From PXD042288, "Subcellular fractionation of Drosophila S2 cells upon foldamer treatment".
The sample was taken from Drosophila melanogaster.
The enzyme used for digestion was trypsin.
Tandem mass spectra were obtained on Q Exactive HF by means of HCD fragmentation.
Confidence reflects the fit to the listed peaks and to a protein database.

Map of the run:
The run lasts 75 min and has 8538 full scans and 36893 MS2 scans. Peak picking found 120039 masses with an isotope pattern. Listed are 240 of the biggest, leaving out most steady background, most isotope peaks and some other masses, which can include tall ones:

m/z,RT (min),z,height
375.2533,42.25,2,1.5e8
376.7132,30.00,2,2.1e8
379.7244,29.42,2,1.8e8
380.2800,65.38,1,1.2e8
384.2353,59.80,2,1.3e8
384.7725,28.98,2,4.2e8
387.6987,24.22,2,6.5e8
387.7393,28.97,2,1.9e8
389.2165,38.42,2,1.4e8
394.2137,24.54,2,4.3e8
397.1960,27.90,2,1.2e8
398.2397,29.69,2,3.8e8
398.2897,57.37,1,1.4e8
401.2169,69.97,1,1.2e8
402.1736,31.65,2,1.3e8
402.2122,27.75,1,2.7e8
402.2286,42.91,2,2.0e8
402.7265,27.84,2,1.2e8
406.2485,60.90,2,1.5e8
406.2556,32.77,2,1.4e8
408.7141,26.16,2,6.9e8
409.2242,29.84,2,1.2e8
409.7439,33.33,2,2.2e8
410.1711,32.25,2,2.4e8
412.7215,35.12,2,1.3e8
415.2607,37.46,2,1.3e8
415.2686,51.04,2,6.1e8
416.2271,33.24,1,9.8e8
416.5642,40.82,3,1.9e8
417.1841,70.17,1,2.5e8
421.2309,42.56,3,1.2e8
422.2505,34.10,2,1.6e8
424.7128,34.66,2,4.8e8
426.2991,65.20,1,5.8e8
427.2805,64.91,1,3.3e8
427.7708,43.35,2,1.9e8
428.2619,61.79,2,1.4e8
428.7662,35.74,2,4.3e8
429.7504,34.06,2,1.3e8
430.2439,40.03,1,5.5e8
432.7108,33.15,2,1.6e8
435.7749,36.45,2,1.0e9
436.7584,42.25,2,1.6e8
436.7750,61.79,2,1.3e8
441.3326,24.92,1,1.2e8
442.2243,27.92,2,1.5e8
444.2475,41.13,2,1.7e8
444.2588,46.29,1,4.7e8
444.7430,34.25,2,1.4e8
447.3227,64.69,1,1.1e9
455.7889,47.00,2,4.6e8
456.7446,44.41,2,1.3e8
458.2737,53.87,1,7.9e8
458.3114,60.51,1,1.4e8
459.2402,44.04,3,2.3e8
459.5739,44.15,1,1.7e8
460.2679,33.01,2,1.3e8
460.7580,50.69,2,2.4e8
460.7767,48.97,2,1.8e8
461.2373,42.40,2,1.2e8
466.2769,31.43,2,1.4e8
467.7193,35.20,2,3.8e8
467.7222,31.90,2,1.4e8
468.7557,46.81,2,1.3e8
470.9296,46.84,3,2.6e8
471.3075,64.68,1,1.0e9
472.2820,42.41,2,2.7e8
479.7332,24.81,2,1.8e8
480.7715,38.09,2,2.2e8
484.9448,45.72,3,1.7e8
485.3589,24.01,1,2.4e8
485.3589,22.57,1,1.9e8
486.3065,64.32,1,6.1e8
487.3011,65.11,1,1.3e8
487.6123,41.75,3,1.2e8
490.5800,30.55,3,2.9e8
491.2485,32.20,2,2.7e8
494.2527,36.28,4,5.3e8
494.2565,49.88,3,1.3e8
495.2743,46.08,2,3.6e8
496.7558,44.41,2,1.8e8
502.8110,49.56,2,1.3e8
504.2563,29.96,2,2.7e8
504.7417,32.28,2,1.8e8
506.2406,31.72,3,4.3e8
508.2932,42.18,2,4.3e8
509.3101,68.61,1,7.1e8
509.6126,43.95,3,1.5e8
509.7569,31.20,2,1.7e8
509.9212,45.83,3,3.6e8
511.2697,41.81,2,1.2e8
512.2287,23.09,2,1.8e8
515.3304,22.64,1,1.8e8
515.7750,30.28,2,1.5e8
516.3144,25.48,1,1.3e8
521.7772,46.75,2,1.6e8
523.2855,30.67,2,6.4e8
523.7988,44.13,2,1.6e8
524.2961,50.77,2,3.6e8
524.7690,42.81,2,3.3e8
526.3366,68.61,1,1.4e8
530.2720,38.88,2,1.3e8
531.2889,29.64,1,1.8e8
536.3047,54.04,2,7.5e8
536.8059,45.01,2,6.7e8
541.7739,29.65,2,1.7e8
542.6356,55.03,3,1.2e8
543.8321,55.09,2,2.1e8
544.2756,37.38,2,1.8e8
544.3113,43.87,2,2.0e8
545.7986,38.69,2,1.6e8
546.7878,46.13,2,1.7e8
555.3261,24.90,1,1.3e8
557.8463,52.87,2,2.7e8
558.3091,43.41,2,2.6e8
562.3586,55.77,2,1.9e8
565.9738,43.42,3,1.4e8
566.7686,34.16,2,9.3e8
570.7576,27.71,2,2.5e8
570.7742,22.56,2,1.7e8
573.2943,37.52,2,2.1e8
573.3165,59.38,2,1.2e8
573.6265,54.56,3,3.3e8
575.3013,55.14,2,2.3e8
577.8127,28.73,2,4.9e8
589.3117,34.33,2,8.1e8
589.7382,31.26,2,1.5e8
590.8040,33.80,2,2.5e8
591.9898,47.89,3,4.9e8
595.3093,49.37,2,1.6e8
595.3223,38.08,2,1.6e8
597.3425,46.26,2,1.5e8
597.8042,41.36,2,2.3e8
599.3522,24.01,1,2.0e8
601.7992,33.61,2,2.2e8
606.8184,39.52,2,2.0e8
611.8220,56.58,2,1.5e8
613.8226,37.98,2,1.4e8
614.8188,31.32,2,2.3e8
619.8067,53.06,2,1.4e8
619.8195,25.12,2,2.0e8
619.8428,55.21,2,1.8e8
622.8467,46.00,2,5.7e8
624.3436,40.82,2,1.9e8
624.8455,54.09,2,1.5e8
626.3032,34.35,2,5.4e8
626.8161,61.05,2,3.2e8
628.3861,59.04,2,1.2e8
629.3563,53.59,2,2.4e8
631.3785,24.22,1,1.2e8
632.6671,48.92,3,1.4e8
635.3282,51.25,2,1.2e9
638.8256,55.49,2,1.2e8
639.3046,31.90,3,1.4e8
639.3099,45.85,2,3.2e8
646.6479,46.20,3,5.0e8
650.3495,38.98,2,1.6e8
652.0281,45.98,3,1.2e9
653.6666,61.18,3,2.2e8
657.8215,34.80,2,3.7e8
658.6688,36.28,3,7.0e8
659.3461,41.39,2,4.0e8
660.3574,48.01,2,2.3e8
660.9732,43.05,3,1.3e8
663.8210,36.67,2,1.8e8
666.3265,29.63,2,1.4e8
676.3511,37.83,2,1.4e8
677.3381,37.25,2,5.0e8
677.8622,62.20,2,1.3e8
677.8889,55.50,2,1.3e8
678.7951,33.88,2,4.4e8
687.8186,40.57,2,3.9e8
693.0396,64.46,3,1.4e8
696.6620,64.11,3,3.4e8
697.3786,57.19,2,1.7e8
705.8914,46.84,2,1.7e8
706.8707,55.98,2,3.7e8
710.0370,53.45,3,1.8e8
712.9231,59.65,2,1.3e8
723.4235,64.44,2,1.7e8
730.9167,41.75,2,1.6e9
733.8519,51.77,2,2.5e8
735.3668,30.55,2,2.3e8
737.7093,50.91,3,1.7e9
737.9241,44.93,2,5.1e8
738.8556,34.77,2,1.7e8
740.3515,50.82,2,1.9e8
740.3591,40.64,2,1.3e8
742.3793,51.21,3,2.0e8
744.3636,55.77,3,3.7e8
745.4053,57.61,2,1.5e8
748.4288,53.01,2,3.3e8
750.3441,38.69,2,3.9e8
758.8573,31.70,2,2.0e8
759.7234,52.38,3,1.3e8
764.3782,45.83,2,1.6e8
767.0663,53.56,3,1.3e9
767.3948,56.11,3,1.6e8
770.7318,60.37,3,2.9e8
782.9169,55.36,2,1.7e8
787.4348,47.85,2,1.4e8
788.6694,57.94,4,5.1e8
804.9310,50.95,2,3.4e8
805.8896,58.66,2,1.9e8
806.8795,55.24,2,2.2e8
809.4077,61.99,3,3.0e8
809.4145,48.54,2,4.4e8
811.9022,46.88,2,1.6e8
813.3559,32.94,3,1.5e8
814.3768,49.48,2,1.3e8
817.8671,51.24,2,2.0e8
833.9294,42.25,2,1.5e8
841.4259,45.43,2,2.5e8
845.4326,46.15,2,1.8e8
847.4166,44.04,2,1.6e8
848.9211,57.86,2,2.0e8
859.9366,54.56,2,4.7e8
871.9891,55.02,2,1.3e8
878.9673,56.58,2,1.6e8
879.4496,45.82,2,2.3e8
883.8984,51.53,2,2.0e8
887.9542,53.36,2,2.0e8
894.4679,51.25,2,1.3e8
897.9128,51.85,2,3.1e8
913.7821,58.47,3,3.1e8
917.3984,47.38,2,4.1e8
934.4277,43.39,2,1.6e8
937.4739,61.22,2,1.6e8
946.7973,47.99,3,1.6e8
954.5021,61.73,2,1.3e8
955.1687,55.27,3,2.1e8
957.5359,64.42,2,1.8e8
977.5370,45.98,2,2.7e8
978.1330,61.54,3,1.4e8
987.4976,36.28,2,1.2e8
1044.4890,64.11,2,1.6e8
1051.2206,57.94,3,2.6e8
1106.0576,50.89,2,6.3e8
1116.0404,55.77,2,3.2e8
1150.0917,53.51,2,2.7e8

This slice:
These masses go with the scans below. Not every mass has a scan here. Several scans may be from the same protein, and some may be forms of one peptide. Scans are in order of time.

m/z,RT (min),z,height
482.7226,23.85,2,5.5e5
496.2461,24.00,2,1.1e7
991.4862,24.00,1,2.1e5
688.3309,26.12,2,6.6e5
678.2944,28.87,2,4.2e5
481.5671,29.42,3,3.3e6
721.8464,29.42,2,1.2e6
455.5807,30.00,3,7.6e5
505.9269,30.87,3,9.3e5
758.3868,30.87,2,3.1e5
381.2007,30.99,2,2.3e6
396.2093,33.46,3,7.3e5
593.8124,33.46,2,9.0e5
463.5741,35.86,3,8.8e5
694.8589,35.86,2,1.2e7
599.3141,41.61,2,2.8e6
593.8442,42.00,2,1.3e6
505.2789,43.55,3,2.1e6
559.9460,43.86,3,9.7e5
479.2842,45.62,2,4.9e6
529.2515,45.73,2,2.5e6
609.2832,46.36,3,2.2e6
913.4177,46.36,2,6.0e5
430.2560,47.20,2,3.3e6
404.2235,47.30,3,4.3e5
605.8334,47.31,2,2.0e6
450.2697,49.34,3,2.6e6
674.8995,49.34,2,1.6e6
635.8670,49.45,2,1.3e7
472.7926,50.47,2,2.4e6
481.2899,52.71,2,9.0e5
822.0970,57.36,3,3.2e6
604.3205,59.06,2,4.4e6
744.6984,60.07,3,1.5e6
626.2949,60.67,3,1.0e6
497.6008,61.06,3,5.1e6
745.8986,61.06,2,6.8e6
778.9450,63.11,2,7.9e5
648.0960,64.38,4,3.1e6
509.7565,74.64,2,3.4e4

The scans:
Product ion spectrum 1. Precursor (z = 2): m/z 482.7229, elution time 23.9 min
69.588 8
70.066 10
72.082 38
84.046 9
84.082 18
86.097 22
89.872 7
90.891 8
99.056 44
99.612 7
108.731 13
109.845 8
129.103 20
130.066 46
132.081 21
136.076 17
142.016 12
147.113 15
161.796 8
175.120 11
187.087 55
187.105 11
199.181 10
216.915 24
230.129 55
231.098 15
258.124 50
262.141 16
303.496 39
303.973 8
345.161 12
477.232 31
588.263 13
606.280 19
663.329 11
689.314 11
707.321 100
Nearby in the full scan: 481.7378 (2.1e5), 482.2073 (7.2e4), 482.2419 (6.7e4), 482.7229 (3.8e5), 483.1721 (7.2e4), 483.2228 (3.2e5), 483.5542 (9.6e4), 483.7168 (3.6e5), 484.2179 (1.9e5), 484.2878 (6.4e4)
Proposed peptide: AWTESQDK, probability 99%
Assigned peaks:
707.32 → y6
230.13 → a2
258.12 → b2
477.23 → y4
129.10 → y1-H2O
606.28 → y5
84.08 → imm(K-NH3)
262.14 → y2
147.11 → y1
588.26 → y5-H2O
345.16 → y6-H2O^2+
689.31 → y6-H2O
84.05 → imm(E-H2O)

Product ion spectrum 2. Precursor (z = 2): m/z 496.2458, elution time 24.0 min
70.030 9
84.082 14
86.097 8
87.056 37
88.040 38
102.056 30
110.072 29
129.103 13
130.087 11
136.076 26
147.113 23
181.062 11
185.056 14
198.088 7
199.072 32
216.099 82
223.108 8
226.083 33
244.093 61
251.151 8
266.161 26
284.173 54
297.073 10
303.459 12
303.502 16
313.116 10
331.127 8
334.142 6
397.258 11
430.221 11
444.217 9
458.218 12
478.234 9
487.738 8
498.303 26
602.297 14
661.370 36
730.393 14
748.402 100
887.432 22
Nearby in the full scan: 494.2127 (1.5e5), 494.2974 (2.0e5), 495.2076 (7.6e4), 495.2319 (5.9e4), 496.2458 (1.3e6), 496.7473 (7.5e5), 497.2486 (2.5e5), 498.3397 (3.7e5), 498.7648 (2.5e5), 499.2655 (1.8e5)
Proposed peptide: NESYTLHK, probability 99%
Assigned peaks:
748.40 → y6
216.10 → a2
244.09 → b2
284.17 → y2
87.06 → a1
661.37 → y5
226.08 → b2-H2O
102.06 → imm(E)
110.07 → imm(H)
136.08 → imm(Y)
266.16 → y2-H2O
498.30 → y4
147.11 → y1
84.08 → imm(K-NH3)
730.39 → y6-H2O
129.10 → y1-H2O
397.26 → y3
130.09 → y1-NH3
430.22 → y7-H2O^2+
313.12 → b3-H2O
251.15 → int(LH)
331.13 → b3
487.74 → precursor-NH3^2+
86.10 → imm(L/I)

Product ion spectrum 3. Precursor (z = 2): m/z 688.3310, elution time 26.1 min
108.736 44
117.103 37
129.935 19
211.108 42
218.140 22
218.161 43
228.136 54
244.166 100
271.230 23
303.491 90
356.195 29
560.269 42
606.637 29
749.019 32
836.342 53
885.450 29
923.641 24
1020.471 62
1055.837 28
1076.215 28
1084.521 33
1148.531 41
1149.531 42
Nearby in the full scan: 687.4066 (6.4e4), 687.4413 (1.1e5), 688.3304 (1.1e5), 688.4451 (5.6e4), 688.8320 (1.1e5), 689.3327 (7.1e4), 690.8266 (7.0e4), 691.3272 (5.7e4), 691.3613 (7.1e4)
Proposed peptide: VQQALM(ox)ESNDPK, probability 90%
Assigned peaks:
244.17 → y2
1020.47 → y9
228.14 → b2
836.34 → y7
211.11 → b2-NH3
1149.53 → y10 iso1
560.27 → y5
1148.53 → y10
356.20 → b3

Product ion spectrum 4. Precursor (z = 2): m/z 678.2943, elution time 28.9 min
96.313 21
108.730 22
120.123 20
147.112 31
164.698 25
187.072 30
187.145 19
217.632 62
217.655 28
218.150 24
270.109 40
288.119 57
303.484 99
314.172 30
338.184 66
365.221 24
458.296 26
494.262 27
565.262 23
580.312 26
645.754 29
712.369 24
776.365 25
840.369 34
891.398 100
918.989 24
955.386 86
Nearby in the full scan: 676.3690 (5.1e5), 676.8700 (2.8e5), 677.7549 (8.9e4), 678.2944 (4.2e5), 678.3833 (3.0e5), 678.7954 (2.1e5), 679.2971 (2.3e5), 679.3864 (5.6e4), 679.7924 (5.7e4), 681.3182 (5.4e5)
Proposed peptide: ADTLDGM(ox)AEAM(ox)AK, probability 99%
Assigned peaks:
955.39 → y9
288.12 → b3
270.11 → b3-H2O
840.37 → y8
147.11 → y1
187.07 → b2
776.37 → y8-CH4SO
218.15 → y2
565.26 → y5

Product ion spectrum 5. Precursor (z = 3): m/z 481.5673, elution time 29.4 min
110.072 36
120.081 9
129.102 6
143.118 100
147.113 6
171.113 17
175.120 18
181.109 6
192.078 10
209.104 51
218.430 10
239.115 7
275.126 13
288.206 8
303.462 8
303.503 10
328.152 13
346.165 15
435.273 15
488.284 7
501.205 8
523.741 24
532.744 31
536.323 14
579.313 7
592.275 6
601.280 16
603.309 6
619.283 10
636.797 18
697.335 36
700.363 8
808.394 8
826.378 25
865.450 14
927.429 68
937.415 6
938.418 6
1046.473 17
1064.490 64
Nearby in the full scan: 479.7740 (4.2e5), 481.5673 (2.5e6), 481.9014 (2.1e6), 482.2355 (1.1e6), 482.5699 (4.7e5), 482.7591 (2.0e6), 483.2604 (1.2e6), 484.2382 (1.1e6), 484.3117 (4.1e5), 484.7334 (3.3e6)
Proposed peptide: AVAHHTEC[+58.0055]TFIR, probability 90%
Assigned peaks:
143.12 → a2
927.43 → y7
1064.49 → y8
209.10 → int(AH)
110.07 → imm(H)
697.34 → y5
532.74 → y8^2+
826.38 → y6
523.74 → y8-H2O^2+
636.80 → y10^2+
175.12 → y1
171.11 → b2
1046.47 → y8-H2O
601.28 → y9^2+
435.27 → y3
346.17 → int(AHH)
536.32 → y4
275.13 → int(HH)
120.08 → imm(F)
288.21 → y2
239.12 → int(HT)
592.28 → y9-H2O^2+
181.11 → int(AH-CO)

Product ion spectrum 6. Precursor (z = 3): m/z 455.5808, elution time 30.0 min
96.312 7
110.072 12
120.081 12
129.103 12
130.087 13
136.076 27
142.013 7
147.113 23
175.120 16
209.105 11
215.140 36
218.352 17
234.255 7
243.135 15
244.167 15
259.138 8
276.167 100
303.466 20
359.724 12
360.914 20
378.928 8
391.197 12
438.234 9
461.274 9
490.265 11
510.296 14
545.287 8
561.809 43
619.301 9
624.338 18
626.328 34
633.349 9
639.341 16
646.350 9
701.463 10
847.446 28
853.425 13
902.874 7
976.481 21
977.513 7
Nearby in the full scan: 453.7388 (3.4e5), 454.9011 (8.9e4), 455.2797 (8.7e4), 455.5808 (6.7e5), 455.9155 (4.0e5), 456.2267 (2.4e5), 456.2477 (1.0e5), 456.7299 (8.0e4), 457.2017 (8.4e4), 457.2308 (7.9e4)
Proposed peptide: LELRPHEVDTR, probability 99%
Assigned peaks:
276.17 → y2
561.81 → y9^2+
215.14 → a2
626.33 → y10^2+
175.12 → y1
243.14 → b2
853.43 → y7
110.07 → imm(H)
391.20 → y3
490.27 → y4
619.30 → y5
438.23 → b7^2+
545.29 → b9^2+
259.14 → y2-NH3

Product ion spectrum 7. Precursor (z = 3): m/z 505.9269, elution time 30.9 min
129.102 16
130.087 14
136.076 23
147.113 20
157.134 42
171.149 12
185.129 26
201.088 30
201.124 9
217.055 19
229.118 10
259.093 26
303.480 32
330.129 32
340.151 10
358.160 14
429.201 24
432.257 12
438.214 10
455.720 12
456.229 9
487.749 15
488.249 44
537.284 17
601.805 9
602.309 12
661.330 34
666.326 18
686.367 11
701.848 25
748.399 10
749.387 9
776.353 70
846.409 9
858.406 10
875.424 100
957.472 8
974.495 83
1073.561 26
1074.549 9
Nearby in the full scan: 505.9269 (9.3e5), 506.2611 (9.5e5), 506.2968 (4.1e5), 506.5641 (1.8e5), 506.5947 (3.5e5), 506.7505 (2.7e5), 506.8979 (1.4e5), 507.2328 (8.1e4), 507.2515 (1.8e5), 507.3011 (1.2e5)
Proposed peptide: IAEEVVVDNDREK, probability 99%
Assigned peaks:
875.42 → y7
974.50 → y8
776.35 → y6
157.13 → a2
661.33 → y5
330.13 → int(AEE)
201.09 → int(AE)
259.09 → int(EE)
185.13 → b2
1073.56 → y9
701.85 → y12^2+
429.20 → int(AEEV)
147.11 → y1
666.33 → y11^2+
537.28 → y9^2+
129.10 → y1-H2O
487.75 → y8^2+
130.09 → y1-NH3
358.16 → int(EEV)
432.26 → y3
602.31 → y10^2+ iso1
438.21 → y7^2+
229.12 → int(EV)
340.15 → int(EEV-H2O)
201.12 → int(EV-CO)
601.81 → y10^2+
957.47 → y8-NH3

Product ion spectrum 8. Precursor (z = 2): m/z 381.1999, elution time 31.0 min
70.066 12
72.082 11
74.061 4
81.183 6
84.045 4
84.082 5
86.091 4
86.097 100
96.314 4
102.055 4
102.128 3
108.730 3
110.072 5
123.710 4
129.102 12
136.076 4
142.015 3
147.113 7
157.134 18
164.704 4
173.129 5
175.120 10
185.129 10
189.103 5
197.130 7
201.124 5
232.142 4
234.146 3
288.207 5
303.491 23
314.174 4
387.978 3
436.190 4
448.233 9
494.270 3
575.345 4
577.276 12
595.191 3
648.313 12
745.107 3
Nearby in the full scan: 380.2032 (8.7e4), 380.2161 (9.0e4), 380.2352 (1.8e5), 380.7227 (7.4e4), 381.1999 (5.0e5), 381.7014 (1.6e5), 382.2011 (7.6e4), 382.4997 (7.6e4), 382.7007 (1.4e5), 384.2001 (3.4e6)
Proposed peptide: LAEMAAR, probability 35%
Assigned peaks:
86.10 → imm(L/I)
157.13 → a2
577.28 → y5
648.31 → y6
185.13 → b2
175.12 → y1
448.23 → y4
84.05 → imm(E-H2O)
102.06 → imm(E)
314.17 → b3

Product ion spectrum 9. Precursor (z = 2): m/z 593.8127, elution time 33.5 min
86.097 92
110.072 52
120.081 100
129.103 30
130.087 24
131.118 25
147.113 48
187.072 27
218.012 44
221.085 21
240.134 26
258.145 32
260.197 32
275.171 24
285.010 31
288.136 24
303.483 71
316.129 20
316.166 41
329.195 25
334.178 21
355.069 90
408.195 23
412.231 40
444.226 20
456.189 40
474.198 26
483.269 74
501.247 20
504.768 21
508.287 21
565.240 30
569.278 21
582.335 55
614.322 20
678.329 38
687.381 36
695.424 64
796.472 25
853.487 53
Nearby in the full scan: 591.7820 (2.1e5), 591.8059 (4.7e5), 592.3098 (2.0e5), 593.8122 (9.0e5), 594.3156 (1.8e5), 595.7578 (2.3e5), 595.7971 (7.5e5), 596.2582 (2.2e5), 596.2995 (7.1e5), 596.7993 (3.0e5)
Proposed peptide: EGFGTLVAHQK, probability 99%
Assigned peaks:
120.08 → imm(F)
86.10 → imm(L/I)
483.27 → y4
695.42 → y6
582.34 → y5
853.49 → y8
110.07 → imm(H)
147.11 → y1
412.23 → y3
258.15 → y2-NH3
129.10 → y1-H2O
187.07 → b2
474.20 → b5-H2O
796.47 → y7
130.09 → y1-NH3
275.17 → y2
316.13 → b3-H2O

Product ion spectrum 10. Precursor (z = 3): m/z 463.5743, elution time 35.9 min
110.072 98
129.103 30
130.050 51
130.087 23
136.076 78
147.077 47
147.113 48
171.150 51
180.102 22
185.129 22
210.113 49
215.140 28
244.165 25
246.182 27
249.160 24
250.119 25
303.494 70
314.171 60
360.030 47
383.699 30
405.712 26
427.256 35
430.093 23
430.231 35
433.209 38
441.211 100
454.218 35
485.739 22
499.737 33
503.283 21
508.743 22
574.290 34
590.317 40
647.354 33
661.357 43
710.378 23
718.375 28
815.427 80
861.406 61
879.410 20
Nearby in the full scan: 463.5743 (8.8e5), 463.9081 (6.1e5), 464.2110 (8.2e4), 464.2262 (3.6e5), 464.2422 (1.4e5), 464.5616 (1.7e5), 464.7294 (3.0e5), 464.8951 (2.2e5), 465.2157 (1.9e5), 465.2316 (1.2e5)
Proposed peptide: IAELM(ox)PGASGAEVK, probability 99%
Assigned peaks:
441.21 → int(PGASGA)
815.43 → y9
314.17 → b3
147.11 → y1
661.36 → y7
590.32 → y6
427.26 → b4
574.29 → b5
129.10 → y1-H2O
718.38 → y8
246.18 → y2
130.09 → y1-NH3
185.13 → b2
503.28 → y5

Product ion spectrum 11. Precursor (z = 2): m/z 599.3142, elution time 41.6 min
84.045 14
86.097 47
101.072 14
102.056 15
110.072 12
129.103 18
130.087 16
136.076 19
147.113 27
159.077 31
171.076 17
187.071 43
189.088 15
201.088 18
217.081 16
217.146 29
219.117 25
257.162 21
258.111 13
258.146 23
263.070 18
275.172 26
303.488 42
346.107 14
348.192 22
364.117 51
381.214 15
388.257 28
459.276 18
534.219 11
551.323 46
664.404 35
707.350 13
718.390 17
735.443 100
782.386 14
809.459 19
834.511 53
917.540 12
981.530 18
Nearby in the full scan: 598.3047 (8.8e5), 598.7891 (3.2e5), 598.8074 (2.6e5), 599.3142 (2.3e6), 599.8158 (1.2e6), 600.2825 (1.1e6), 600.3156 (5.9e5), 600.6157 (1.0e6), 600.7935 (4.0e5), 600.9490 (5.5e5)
Proposed peptide: TDM(ox)VAIYLQK, probability 99%
Assigned peaks:
735.44 → y6
834.51 → y7
364.12 → b3
86.10 → imm(L/I)
551.32 → y4
664.40 → y5
388.26 → y3
147.11 → y1
275.17 → y2
258.15 → y2-NH3
348.19 → int(AIY)
257.16 → y2-H2O
136.08 → imm(Y)
129.10 → y1-H2O
263.07 → int(DM(ox))
981.53 → y8
217.08 → b2
130.09 → y1-NH3
189.09 → a2
346.11 → b3-H2O
84.05 → imm(Q-NH3)
101.07 → imm(Q)
534.22 → b5

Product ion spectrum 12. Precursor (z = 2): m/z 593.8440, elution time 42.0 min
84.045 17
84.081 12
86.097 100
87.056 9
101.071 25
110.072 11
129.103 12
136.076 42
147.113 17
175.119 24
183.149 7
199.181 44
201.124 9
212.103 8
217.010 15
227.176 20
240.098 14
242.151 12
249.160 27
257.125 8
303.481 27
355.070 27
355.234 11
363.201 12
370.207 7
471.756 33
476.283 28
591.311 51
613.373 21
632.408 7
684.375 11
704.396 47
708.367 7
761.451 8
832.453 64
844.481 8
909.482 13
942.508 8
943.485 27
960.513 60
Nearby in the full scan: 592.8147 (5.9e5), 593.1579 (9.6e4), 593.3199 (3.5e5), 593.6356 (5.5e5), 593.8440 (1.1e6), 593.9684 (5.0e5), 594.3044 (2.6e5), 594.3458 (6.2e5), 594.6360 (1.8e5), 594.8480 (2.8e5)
Proposed peptide: LLQAQFPELK, probability 90%
Assigned peaks:
86.10 → imm(L/I)
832.45 → y7
960.51 → y8
199.18 → a2
471.76 → y8-H2O^2+
943.49 → y8-NH3
101.07 → imm(Q)
227.18 → b2
147.11 → y1
84.05 → imm(E-H2O)
909.48 → b8-H2O
242.15 → int(LQ)
129.10 → y1-H2O
84.08 → imm(K-NH3)
355.23 → b3
684.38 → b6-NH3
942.51 → y8-H2O

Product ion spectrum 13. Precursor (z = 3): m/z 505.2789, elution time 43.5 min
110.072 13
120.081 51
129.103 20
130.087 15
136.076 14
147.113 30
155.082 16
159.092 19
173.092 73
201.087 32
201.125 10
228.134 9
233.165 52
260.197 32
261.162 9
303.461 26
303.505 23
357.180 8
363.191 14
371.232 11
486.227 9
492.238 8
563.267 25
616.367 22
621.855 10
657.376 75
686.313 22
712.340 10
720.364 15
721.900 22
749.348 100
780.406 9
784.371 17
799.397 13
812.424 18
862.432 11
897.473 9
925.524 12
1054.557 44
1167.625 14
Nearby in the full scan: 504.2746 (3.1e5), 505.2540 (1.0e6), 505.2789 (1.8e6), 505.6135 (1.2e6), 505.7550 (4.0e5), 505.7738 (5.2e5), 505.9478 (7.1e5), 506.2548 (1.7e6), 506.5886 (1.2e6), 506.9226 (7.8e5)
Proposed peptide: AEAEREIVNLELK, probability 99%
Assigned peaks:
657.38 → y11^2+
173.09 → a2
201.09 → b2
260.20 → y2
147.11 → y1
616.37 → y5
721.90 → y12^2+
686.31 → b6
129.10 → y1-H2O
130.09 → y1-NH3
799.40 → b7
371.23 → y3-H2O
621.86 → y10^2+
357.18 → int(NLE)

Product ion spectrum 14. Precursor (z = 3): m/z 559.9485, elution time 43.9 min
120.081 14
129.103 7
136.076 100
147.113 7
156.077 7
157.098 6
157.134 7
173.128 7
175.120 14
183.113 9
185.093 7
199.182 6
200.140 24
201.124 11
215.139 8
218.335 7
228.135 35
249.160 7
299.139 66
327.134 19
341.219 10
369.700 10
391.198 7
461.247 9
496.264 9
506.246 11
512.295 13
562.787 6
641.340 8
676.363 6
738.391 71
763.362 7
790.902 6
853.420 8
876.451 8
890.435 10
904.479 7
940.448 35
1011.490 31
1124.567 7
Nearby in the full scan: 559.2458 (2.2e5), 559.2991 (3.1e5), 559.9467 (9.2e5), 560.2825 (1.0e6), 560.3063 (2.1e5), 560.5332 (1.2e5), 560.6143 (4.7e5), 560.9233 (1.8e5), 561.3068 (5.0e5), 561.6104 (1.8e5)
Proposed peptide: YYLNLASDPEHTVR, probability 99%
Assigned peaks:
136.08 → imm(Y)
738.39 → b6
299.14 → a2
228.14 → int(LN)
940.45 → b8
1011.49 → y9
200.14 → int(LN-CO)
327.13 → b2
175.12 → y1
512.30 → y4
506.25 → y9^2+
201.12 → int(TV)
369.70 → y6^2+
341.22 → int(LNL)
183.11 → int(TV-H2O)
853.42 → y7
641.34 → y5
1124.57 → y10
391.20 → int(YLN)
173.13 → int(TV-CO)
562.79 → y10^2+
676.36 → y12^2+

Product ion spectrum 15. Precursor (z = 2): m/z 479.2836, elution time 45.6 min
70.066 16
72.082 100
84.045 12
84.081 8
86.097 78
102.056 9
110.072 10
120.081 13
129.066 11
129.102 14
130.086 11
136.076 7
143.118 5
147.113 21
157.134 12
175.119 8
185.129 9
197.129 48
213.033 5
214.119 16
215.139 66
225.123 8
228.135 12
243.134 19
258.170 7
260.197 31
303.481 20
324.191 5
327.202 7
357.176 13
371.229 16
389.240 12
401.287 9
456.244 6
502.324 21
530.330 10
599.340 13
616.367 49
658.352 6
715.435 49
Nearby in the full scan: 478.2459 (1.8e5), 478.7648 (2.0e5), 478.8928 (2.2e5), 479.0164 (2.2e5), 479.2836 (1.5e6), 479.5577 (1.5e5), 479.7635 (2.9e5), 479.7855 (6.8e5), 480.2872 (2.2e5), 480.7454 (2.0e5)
Relative to scan 13, the neutral mass is about 556.26 Da lighter. The peaks in common include that scan's y1, y2 and y5. Moved by the same mass: scan 13's b7 to 243.13 (b2 here).
Proposed peptide: EIVNLELK, probability 99%
Assigned peaks:
72.08 → imm(V)
86.10 → imm(L/I)
215.14 → a2
616.37 → y5
715.44 → y6
260.20 → y2
502.32 → y4
147.11 → y1
243.13 → b2
371.23 → y3-H2O
214.12 → int(VN)
129.10 → y1-H2O
357.18 → int(NLE)
599.34 → y5-NH3
228.14 → int(NL)
389.24 → y3
84.05 → imm(E-H2O)
130.09 → y1-NH3
102.06 → a1
84.08 → imm(K-NH3)
225.12 → b2-H2O
327.20 → int(IVN)
456.24 → b4
324.19 → b3-H2O

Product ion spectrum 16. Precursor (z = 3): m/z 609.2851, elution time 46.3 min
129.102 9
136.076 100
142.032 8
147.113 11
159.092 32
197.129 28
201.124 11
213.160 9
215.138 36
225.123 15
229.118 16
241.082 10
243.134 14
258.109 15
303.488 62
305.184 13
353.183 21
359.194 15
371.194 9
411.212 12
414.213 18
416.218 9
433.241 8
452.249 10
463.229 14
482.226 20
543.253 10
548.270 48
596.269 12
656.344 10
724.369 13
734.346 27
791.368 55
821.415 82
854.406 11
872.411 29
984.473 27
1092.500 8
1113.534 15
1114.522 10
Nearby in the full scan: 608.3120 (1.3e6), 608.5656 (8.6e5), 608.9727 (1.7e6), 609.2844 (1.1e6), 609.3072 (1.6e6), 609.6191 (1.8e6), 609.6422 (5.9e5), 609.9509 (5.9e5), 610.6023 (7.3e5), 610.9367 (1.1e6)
Proposed peptide: YLHELTDYGWDQSAK, probability 99%
Assigned peaks:
136.08 → imm(Y)
791.37 → y7
548.27 → y5
215.14 → int(LT)
159.09 → imm(W)
872.41 → b7
197.13 → int(LT-H2O)
734.35 → y6
414.21 → b3
225.12 → int(EL-H2O)
243.13 → int(EL)
305.18 → y3
854.41 → b7-H2O
147.11 → y1
201.12 → y2-NH3
656.34 → b5
543.25 → b4
129.10 → y1-H2O
416.22 → y4-NH3
433.24 → y4
1092.50 → b9

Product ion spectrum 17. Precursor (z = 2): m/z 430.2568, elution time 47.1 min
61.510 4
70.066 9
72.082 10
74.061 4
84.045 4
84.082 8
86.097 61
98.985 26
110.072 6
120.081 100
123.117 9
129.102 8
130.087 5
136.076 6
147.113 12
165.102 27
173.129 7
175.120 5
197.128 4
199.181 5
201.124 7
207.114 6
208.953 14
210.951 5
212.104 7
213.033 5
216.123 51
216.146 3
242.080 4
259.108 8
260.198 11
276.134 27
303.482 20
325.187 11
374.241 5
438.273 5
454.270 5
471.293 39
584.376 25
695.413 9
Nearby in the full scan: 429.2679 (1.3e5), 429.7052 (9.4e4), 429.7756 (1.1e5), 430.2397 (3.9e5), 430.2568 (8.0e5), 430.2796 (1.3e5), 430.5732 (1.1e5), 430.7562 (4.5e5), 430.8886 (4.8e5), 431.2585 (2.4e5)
Proposed peptide: FQLPNLK, probability 99%
Assigned peaks:
120.08 → imm(F)
86.10 → imm(L/I)
471.29 → y4
276.13 → b2
584.38 → y5
147.11 → y1
260.20 → y2
325.19 → int(LPN)
70.07 → imm(P)
695.41 → y6-NH3
259.11 → b2-NH3
84.08 → imm(K-NH3)
129.10 → y1-H2O
212.10 → int(PN)
454.27 → y4-NH3
130.09 → y1-NH3
438.27 → int(LPNL)
374.24 → y3
84.05 → imm(Q-NH3)

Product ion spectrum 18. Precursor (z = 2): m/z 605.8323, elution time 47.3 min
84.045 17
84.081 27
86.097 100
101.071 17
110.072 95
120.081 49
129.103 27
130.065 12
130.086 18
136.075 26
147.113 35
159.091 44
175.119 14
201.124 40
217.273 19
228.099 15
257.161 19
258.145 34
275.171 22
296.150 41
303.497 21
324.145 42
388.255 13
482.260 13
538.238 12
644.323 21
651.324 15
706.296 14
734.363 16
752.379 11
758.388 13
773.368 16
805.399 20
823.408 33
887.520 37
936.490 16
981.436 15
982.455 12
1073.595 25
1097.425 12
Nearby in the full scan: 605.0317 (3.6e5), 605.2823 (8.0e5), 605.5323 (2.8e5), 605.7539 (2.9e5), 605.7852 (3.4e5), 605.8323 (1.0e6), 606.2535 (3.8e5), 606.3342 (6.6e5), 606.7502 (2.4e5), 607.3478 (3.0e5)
Proposed peptide: HWDVLTAIQK, probability 99%
Assigned peaks:
86.10 → imm(L/I)
110.07 → imm(H)
159.09 → imm(W)
324.15 → b2
296.15 → a2
887.52 → y8
147.11 → y1
258.15 → y2-NH3
823.41 → b7
84.08 → imm(K-NH3)
129.10 → y1-H2O
1073.60 → y9
275.17 → y2
805.40 → b7-H2O
257.16 → y2-H2O
130.09 → y1-NH3
84.05 → imm(Q-NH3)
101.07 → imm(Q)
734.36 → b6-H2O
936.49 → b8
651.32 → b5
388.26 → y3
538.24 → b4
752.38 → b6

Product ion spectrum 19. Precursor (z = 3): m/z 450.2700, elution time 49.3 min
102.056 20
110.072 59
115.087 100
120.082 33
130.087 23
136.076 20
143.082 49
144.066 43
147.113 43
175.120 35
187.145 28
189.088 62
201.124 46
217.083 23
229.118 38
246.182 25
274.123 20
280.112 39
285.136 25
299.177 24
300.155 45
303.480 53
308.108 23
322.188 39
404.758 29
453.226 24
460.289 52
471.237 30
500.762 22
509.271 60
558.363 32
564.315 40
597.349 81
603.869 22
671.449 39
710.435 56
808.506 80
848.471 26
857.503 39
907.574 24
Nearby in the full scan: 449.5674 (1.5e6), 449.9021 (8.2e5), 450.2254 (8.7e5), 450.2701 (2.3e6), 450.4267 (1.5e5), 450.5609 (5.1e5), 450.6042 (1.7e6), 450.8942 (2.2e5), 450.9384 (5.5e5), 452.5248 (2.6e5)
Proposed peptide: AADLAVHLAQIVK, probability 99%
Assigned peaks:
115.09 → a2
808.51 → y7
110.07 → imm(H)
143.08 → b2
300.16 → int(ADL)
147.11 → y1
671.45 → y6
322.19 → int(HLA)
558.36 → y5
404.76 → y7^2+
246.18 → y2
907.57 → y8
130.09 → y1-NH3
603.87 → y11^2+

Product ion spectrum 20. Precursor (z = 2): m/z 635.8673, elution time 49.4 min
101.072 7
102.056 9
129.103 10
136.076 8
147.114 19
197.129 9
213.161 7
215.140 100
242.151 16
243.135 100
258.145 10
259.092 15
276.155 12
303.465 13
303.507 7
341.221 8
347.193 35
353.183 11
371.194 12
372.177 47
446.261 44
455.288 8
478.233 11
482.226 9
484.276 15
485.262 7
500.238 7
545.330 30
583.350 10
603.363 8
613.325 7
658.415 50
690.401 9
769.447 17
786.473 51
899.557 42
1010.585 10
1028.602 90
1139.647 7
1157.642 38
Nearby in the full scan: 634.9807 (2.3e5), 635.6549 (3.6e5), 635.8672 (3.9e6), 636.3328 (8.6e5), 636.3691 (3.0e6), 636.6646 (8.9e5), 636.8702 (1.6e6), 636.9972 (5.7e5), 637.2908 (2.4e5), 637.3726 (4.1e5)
Proposed peptide: IEELQLVVAEK, probability 99%
Assigned peaks:
215.14 → a2
243.14 → b2
1028.60 → y9
786.47 → y7
658.42 → y6
372.18 → b3
446.26 → y4
899.56 → y8
1157.64 → y10
347.19 → y3
545.33 → y5
147.11 → y1
769.45 → y7-NH3
242.15 → int(LQ)
484.28 → int(ELQL)
259.09 → int(EE)
371.19 → int(ELQ)
276.16 → y2
353.18 → int(ELQ-H2O)
129.10 → y1-H2O
1010.59 → y9-H2O
258.15 → y2-H2O
102.06 → imm(E)
341.22 → int(QLV)
613.33 → b5
101.07 → imm(Q)
500.24 → int(EELQ)
485.26 → b4
213.16 → int(LV)

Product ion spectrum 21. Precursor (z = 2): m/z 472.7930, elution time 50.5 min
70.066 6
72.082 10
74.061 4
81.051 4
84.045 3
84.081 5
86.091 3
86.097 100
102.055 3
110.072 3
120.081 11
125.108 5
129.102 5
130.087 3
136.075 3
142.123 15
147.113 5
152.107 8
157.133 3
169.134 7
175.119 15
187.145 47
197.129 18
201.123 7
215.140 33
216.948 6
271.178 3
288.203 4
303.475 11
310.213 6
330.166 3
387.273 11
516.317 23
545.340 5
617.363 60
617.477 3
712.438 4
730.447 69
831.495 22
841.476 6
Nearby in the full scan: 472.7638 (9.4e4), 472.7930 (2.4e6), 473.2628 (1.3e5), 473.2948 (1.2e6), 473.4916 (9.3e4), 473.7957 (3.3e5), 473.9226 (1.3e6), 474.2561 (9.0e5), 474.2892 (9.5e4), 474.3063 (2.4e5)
Proposed peptide: LTLTEVLR, probability 99%
Assigned peaks:
86.10 → imm(L/I)
730.45 → y6
617.36 → y5
187.15 → a2
215.14 → b2
516.32 → y4
831.50 → y7
197.13 → b2-H2O
175.12 → y1
387.27 → y3
72.08 → imm(V)
310.21 → b3-H2O
712.44 → y6-H2O
74.06 → imm(T)
288.20 → y2
330.17 → int(TEV)
84.05 → imm(E-H2O)
102.06 → imm(E)
271.18 → y2-NH3

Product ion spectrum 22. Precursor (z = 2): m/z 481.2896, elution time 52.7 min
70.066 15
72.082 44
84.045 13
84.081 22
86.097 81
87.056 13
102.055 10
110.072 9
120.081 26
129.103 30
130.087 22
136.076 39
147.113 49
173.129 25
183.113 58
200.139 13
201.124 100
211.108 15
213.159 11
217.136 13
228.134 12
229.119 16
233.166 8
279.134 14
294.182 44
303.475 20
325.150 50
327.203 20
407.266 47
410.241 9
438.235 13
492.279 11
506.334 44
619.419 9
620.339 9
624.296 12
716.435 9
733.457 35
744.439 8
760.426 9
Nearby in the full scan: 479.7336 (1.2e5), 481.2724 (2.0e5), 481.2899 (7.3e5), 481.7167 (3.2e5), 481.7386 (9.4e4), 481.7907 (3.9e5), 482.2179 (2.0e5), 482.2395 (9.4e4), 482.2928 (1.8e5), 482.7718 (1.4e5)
Proposed peptide: EVNLVLFK, probability 99%
Assigned peaks:
201.12 → a2
86.10 → imm(L/I)
325.15 → b3-H2O
147.11 → y1
407.27 → y3
294.18 → y2
506.33 → y4
72.08 → imm(V)
733.46 → y6
129.10 → y1-H2O
120.08 → imm(F)
84.08 → imm(K-NH3)
130.09 → y1-NH3
327.20 → int(VNL)
229.12 → b2
211.11 → b2-H2O
200.14 → int(NL-CO)
87.06 → imm(N)
84.05 → imm(E-H2O)
438.24 → b4-H2O
228.13 → int(NL)
213.16 → int(LV)
102.06 → a1
619.42 → y5
716.44 → y6-NH3

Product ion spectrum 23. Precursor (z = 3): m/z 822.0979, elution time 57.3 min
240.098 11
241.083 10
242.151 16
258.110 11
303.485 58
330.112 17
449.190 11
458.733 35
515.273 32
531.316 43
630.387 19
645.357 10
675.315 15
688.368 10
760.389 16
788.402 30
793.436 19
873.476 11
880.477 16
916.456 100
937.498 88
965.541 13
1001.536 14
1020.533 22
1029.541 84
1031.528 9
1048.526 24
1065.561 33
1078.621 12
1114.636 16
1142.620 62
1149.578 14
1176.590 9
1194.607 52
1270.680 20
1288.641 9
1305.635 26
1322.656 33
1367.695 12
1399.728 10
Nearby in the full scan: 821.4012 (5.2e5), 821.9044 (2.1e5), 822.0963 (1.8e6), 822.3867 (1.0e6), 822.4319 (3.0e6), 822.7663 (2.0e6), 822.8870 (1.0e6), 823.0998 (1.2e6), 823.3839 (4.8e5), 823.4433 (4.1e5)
Proposed peptide: M(ox)LREELQLLQEQGSYVGEVVK, probability 99%
Assigned peaks:
916.46 → b7
937.50 → y9
1029.54 → b8
1142.62 → b9
1194.61 → y11
531.32 → y5
458.73 → b7^2+
1322.66 → y12
1065.56 → y10
515.27 → b8^2+
788.40 → b6
1305.64 → y12-NH3
1048.53 → y10-NH3
1270.68 → b10
630.39 → y6
793.44 → y7
242.15 → int(LQ)
880.48 → y8
1114.64 → a9
675.32 → b5
965.54 → b8-CH4SO
1078.62 → b9-CH4SO
258.11 → int(QE)
240.10 → int(QE-H2O)
1399.73 → b11
1176.59 → y11-H2O

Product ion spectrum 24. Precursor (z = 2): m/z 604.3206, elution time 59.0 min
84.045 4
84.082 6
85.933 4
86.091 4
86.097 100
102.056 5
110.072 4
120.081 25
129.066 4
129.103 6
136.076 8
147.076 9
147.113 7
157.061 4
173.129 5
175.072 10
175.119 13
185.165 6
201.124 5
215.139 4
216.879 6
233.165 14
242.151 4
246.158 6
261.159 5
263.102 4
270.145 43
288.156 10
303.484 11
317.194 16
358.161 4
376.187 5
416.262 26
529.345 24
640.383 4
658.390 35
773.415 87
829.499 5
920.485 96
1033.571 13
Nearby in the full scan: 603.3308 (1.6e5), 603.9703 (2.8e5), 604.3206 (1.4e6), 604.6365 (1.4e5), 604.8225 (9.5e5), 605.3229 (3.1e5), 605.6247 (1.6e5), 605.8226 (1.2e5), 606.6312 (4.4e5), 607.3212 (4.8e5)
Proposed peptide: SSLFDELVAAR, probability 99%
Assigned peaks:
86.10 → imm(L/I)
920.49 → y8
773.42 → y7
270.15 → b3-H2O
658.39 → y6
416.26 → y4
120.08 → imm(F)
529.35 → y5
317.19 → y3
233.17 → int(LF-CO)
175.12 → y1
1033.57 → y9
175.07 → b2
288.16 → b3
147.08 → a2
246.16 → y2
376.19 → int(LFD)
173.13 → int(SL-CO)
102.06 → imm(E)
201.12 → int(SL)
261.16 → int(LF)
157.06 → b2-H2O
242.15 → int(VAA)
358.16 → int(DEL)
84.05 → imm(E-H2O)
640.38 → y6-H2O
263.10 → int(FD)

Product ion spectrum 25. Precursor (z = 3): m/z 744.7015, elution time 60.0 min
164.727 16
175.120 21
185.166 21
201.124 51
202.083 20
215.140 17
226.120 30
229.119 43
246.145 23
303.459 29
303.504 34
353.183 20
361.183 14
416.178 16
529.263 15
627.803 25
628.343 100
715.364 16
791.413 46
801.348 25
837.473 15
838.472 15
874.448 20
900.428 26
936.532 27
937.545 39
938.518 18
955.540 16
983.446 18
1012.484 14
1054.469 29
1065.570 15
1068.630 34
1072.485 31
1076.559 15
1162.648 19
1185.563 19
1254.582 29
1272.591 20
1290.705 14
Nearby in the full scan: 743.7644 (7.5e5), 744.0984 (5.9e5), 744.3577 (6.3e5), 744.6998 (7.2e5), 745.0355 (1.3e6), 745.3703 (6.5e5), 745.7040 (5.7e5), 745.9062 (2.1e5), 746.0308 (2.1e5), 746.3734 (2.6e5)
Proposed peptide: no reliable match

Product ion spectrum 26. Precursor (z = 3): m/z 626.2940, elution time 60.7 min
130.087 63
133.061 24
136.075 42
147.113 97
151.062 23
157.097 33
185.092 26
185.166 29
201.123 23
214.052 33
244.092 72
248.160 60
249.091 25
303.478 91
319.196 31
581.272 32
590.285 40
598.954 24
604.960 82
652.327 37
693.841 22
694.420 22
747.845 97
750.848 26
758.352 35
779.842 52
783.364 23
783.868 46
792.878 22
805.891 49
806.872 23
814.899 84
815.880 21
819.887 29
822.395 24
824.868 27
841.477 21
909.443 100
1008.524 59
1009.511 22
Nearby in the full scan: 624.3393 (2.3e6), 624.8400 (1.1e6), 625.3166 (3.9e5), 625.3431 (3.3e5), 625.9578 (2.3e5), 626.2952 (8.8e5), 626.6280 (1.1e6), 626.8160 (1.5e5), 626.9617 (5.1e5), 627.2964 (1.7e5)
Proposed peptide: TM(ox)LELLNQLDGFEATK plus a calcium ion in place of two protons (+37.947 Da), site not determined, probability 40%
Assigned peaks:
147.11 → y1
814.90 → y14^2+
604.96 → precursor-CH4SO^3+
130.09 → y1-NH3
248.16 → y2
805.89 → y14-H2O^2+
652.33 → y6
758.35 → y13^2+
319.20 → y3
185.09 → b2-CH4SO
249.09 → b2
693.84 → y12^2+

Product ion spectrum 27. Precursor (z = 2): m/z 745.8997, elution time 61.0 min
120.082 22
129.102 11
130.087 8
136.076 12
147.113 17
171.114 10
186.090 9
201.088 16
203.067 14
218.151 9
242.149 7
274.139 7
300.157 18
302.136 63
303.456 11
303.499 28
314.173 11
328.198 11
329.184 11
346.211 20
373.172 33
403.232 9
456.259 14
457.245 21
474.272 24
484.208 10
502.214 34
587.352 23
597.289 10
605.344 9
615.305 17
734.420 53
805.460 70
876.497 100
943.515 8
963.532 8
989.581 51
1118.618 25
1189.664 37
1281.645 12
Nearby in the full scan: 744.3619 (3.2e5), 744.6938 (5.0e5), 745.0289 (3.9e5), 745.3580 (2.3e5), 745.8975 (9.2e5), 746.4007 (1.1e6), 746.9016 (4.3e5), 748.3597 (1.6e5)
Proposed peptide: SDVAELAAFLQQAK, probability 99%
Assigned peaks:
876.50 → y8
805.46 → y7
302.14 → b3
734.42 → y6
989.58 → y9
1189.66 → y11
502.21 → b5
373.17 → b4
1118.62 → y10
474.27 → y4
587.35 → y5
120.08 → imm(F)
457.25 → y4-NH3
346.21 → y3
300.16 → int(VAE)
615.31 → b6
147.11 → y1
201.09 → int(AE)
203.07 → b2
456.26 → y4-H2O
129.10 → y1-H2O
314.17 → int(AEL)
329.18 → y3-NH3
328.20 → y3-H2O
597.29 → b6-H2O
484.21 → b5-H2O
171.11 → int(VA)
218.15 → y2
403.23 → y7^2+
130.09 → y1-NH3
242.15 → int(LQ)
274.14 → a3

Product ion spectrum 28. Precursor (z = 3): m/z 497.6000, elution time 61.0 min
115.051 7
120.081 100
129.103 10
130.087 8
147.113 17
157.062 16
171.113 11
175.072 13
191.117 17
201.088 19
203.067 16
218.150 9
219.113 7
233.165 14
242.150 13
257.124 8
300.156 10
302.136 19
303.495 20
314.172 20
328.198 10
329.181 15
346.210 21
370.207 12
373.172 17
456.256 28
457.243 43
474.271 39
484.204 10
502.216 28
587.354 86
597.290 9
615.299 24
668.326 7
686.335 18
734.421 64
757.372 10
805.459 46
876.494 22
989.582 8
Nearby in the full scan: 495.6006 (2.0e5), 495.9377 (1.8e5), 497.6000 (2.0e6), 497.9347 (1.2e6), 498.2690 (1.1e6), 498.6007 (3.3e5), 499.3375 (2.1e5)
The same neutral mass as scan 27, in a different charge state and at about the same time. Recurring here: scan 27's y2, y3, y4, y5, y6, y7, y8 and y9.
Proposed peptide: SDVAELAAFLQQAK, probability 99%
Assigned peaks:
120.08 → imm(F)
587.35 → y5
734.42 → y6
805.46 → y7
457.24 → y4-NH3
474.27 → y4
456.26 → y4-H2O
502.22 → b5
615.30 → b6
876.49 → y8
346.21 → y3
314.17 → int(AEL)
302.14 → b3
201.09 → int(AE)
686.34 → b7
373.17 → b4
191.12 → int(AF-CO)
147.11 → y1
203.07 → b2
329.18 → y3-NH3
175.07 → a2
242.15 → int(LQ)
370.21 → int(LQQ)
171.11 → int(VA)
129.10 → y1-H2O
300.16 → int(VAE)
484.20 → b5-H2O
757.37 → b8
328.20 → y3-H2O
218.15 → y2
597.29 → b6-H2O
989.58 → y9
130.09 → y1-NH3
257.12 → int(QQ)
219.11 → int(AF)
668.33 → b7-H2O

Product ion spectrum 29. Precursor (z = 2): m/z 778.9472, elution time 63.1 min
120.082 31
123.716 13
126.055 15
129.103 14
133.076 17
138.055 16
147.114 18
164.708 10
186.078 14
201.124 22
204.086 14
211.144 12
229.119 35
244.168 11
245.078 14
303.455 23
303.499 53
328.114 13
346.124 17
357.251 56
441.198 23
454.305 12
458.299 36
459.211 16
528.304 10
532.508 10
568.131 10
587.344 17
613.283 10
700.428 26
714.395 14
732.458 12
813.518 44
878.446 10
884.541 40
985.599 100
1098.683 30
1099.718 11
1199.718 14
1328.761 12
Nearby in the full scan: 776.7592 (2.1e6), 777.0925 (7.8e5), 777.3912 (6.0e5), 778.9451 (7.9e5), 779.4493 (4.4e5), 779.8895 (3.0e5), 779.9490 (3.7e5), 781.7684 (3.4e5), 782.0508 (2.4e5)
Proposed peptide: IDETLTALLETPLK, probability 99%
Assigned peaks:
985.60 → y9
357.25 → y3
813.52 → y7
884.54 → y8
458.30 → y4
229.12 → b2
1098.68 → y10
700.43 → y6
441.20 → b4-H2O
201.12 → a2
147.11 → y1
587.34 → y5
346.12 → int(DET)
459.21 → b4
129.10 → y1-H2O
245.08 → int(DE)
328.11 → int(DET-H2O)
1328.76 → y12
211.14 → int(PL)

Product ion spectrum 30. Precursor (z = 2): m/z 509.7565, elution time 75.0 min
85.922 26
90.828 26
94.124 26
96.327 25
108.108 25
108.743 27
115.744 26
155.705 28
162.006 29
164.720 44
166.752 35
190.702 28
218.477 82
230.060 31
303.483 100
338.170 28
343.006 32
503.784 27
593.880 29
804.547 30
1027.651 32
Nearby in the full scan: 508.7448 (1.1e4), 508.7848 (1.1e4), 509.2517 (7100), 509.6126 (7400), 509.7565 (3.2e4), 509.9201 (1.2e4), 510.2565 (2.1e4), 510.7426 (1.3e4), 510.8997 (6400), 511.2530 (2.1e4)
Proposed peptide: no confident match

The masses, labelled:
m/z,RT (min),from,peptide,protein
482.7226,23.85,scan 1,AWTESQDK,Calcyclin-binding protein (Q9W3Y3)
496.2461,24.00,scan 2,NESYTLHK,Rpt6
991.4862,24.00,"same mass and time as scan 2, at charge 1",NESYTLHK,Rpt6
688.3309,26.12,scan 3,VQQALM(ox)ESNDPK,EG:152A3.5 protein (Fbgn0003116;pn protein) (O18399)
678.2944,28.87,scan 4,ADTLDGM(ox)AEAM(ox)AK,Ltn1
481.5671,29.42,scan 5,AVAHHTEC[+58.0055]TFIR,Rpt6
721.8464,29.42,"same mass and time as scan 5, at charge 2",AVAHHTEC[+58.0055]TFIR,Rpt6
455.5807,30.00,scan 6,LELRPHEVDTR,EG:152A3.5 protein (Fbgn0003116;pn protein) (O18399)
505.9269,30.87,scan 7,IAEEVVVDNDREK,Ltn1
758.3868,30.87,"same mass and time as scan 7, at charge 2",IAEEVVVDNDREK,Ltn1
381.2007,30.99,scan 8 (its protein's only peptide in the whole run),LAEMAAR (only a guess),"Uncharacterized protein, isoform A (Q9W3X2), if the peptide is right (rests on one peptide)"
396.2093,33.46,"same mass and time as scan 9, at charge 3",EGFGTLVAHQK,Ltn1
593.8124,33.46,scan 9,EGFGTLVAHQK,Ltn1
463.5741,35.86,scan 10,IAELM(ox)PGASGAEVK,Rpt6
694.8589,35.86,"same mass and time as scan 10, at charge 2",IAELM(ox)PGASGAEVK,Rpt6
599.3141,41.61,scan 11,TDM(ox)VAIYLQK,Calcyclin-binding protein (Q9W3Y3)
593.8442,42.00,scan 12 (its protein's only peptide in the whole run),LLQAQFPELK,pain (rests on one peptide)
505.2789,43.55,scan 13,AEAEREIVNLELK,Calcyclin-binding protein (Q9W3Y3)
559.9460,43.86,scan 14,YYLNLASDPEHTVR,Ltn1
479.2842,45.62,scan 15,EIVNLELK,Calcyclin-binding protein (Q9W3Y3)
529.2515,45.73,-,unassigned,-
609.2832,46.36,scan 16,YLHELTDYGWDQSAK,Calcyclin-binding protein (Q9W3Y3)
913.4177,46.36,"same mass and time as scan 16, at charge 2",YLHELTDYGWDQSAK,Calcyclin-binding protein (Q9W3Y3)
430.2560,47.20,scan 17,FQLPNLK,Jwa
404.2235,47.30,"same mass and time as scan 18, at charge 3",HWDVLTAIQK,Calcyclin-binding protein (Q9W3Y3)
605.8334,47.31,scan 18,HWDVLTAIQK,Calcyclin-binding protein (Q9W3Y3)
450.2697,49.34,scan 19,AADLAVHLAQIVK,ScsbetaA
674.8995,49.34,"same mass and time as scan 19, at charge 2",AADLAVHLAQIVK,ScsbetaA
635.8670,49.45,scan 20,IEELQLVVAEK,Rpt6
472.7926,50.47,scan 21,LTLTEVLR,EG:152A3.5 protein (Fbgn0003116;pn protein) (O18399)
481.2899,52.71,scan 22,EVNLVLFK,Ltn1
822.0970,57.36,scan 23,M(ox)LREELQLLQEQGSYVGEVVK,Rpt6
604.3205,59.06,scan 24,SSLFDELVAAR,EG:152A3.5 protein (Fbgn0003116;pn protein) (O18399)
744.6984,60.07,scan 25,unassigned,-
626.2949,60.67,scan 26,"TM(ox)LELLNQLDGFEATK, carrying a calcium ion in place of two protons (+37.947 Da) at an undetermined site (only a guess)","Rpt6, if the peptide is right"
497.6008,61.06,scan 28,SDVAELAAFLQQAK,Calcyclin-binding protein (Q9W3Y3)
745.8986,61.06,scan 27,SDVAELAAFLQQAK,Calcyclin-binding protein (Q9W3Y3)
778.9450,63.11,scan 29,IDETLTALLETPLK,Ltn1
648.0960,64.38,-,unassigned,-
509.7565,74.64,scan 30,unassigned,-

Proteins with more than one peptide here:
- Scans 1, 11, 13, 15, 16, 18, 27 and 28: 7 peptides of Calcyclin-binding protein (Dmel\CG3226, Q9W3Y3). These scans cover residues 8-21, 34-46, 64-78, 140-149, 154-163 and 206-213 of its 230 residues.
- Scans 2, 5, 10, 20 and 23: 5 peptides of 26S proteasome regulatory subunit 8 (Rpt6, O18413). These scans cover residues 27-37, 57-77, 117-124, 201-212 and 346-359 of its 405 residues. Scan 26 may belong here too.
- Scans 3, 6, 21 and 24: 4 peptides of EG:152A3.5 protein (Fbgn0003116;pn protein) (pn, O18399). These scans cover residues 229-239, 245-252 and 330-352 of its 405 residues.
- Scans 4, 7, 9, 14, 22 and 29: 6 peptides of E3 ubiquitin-protein ligase listerin (Ltn1, Q9VW09). These scans cover residues 115-128, 258-268, 729-741, 875-887, 906-919 and 1308-1315 of its 1747 residues.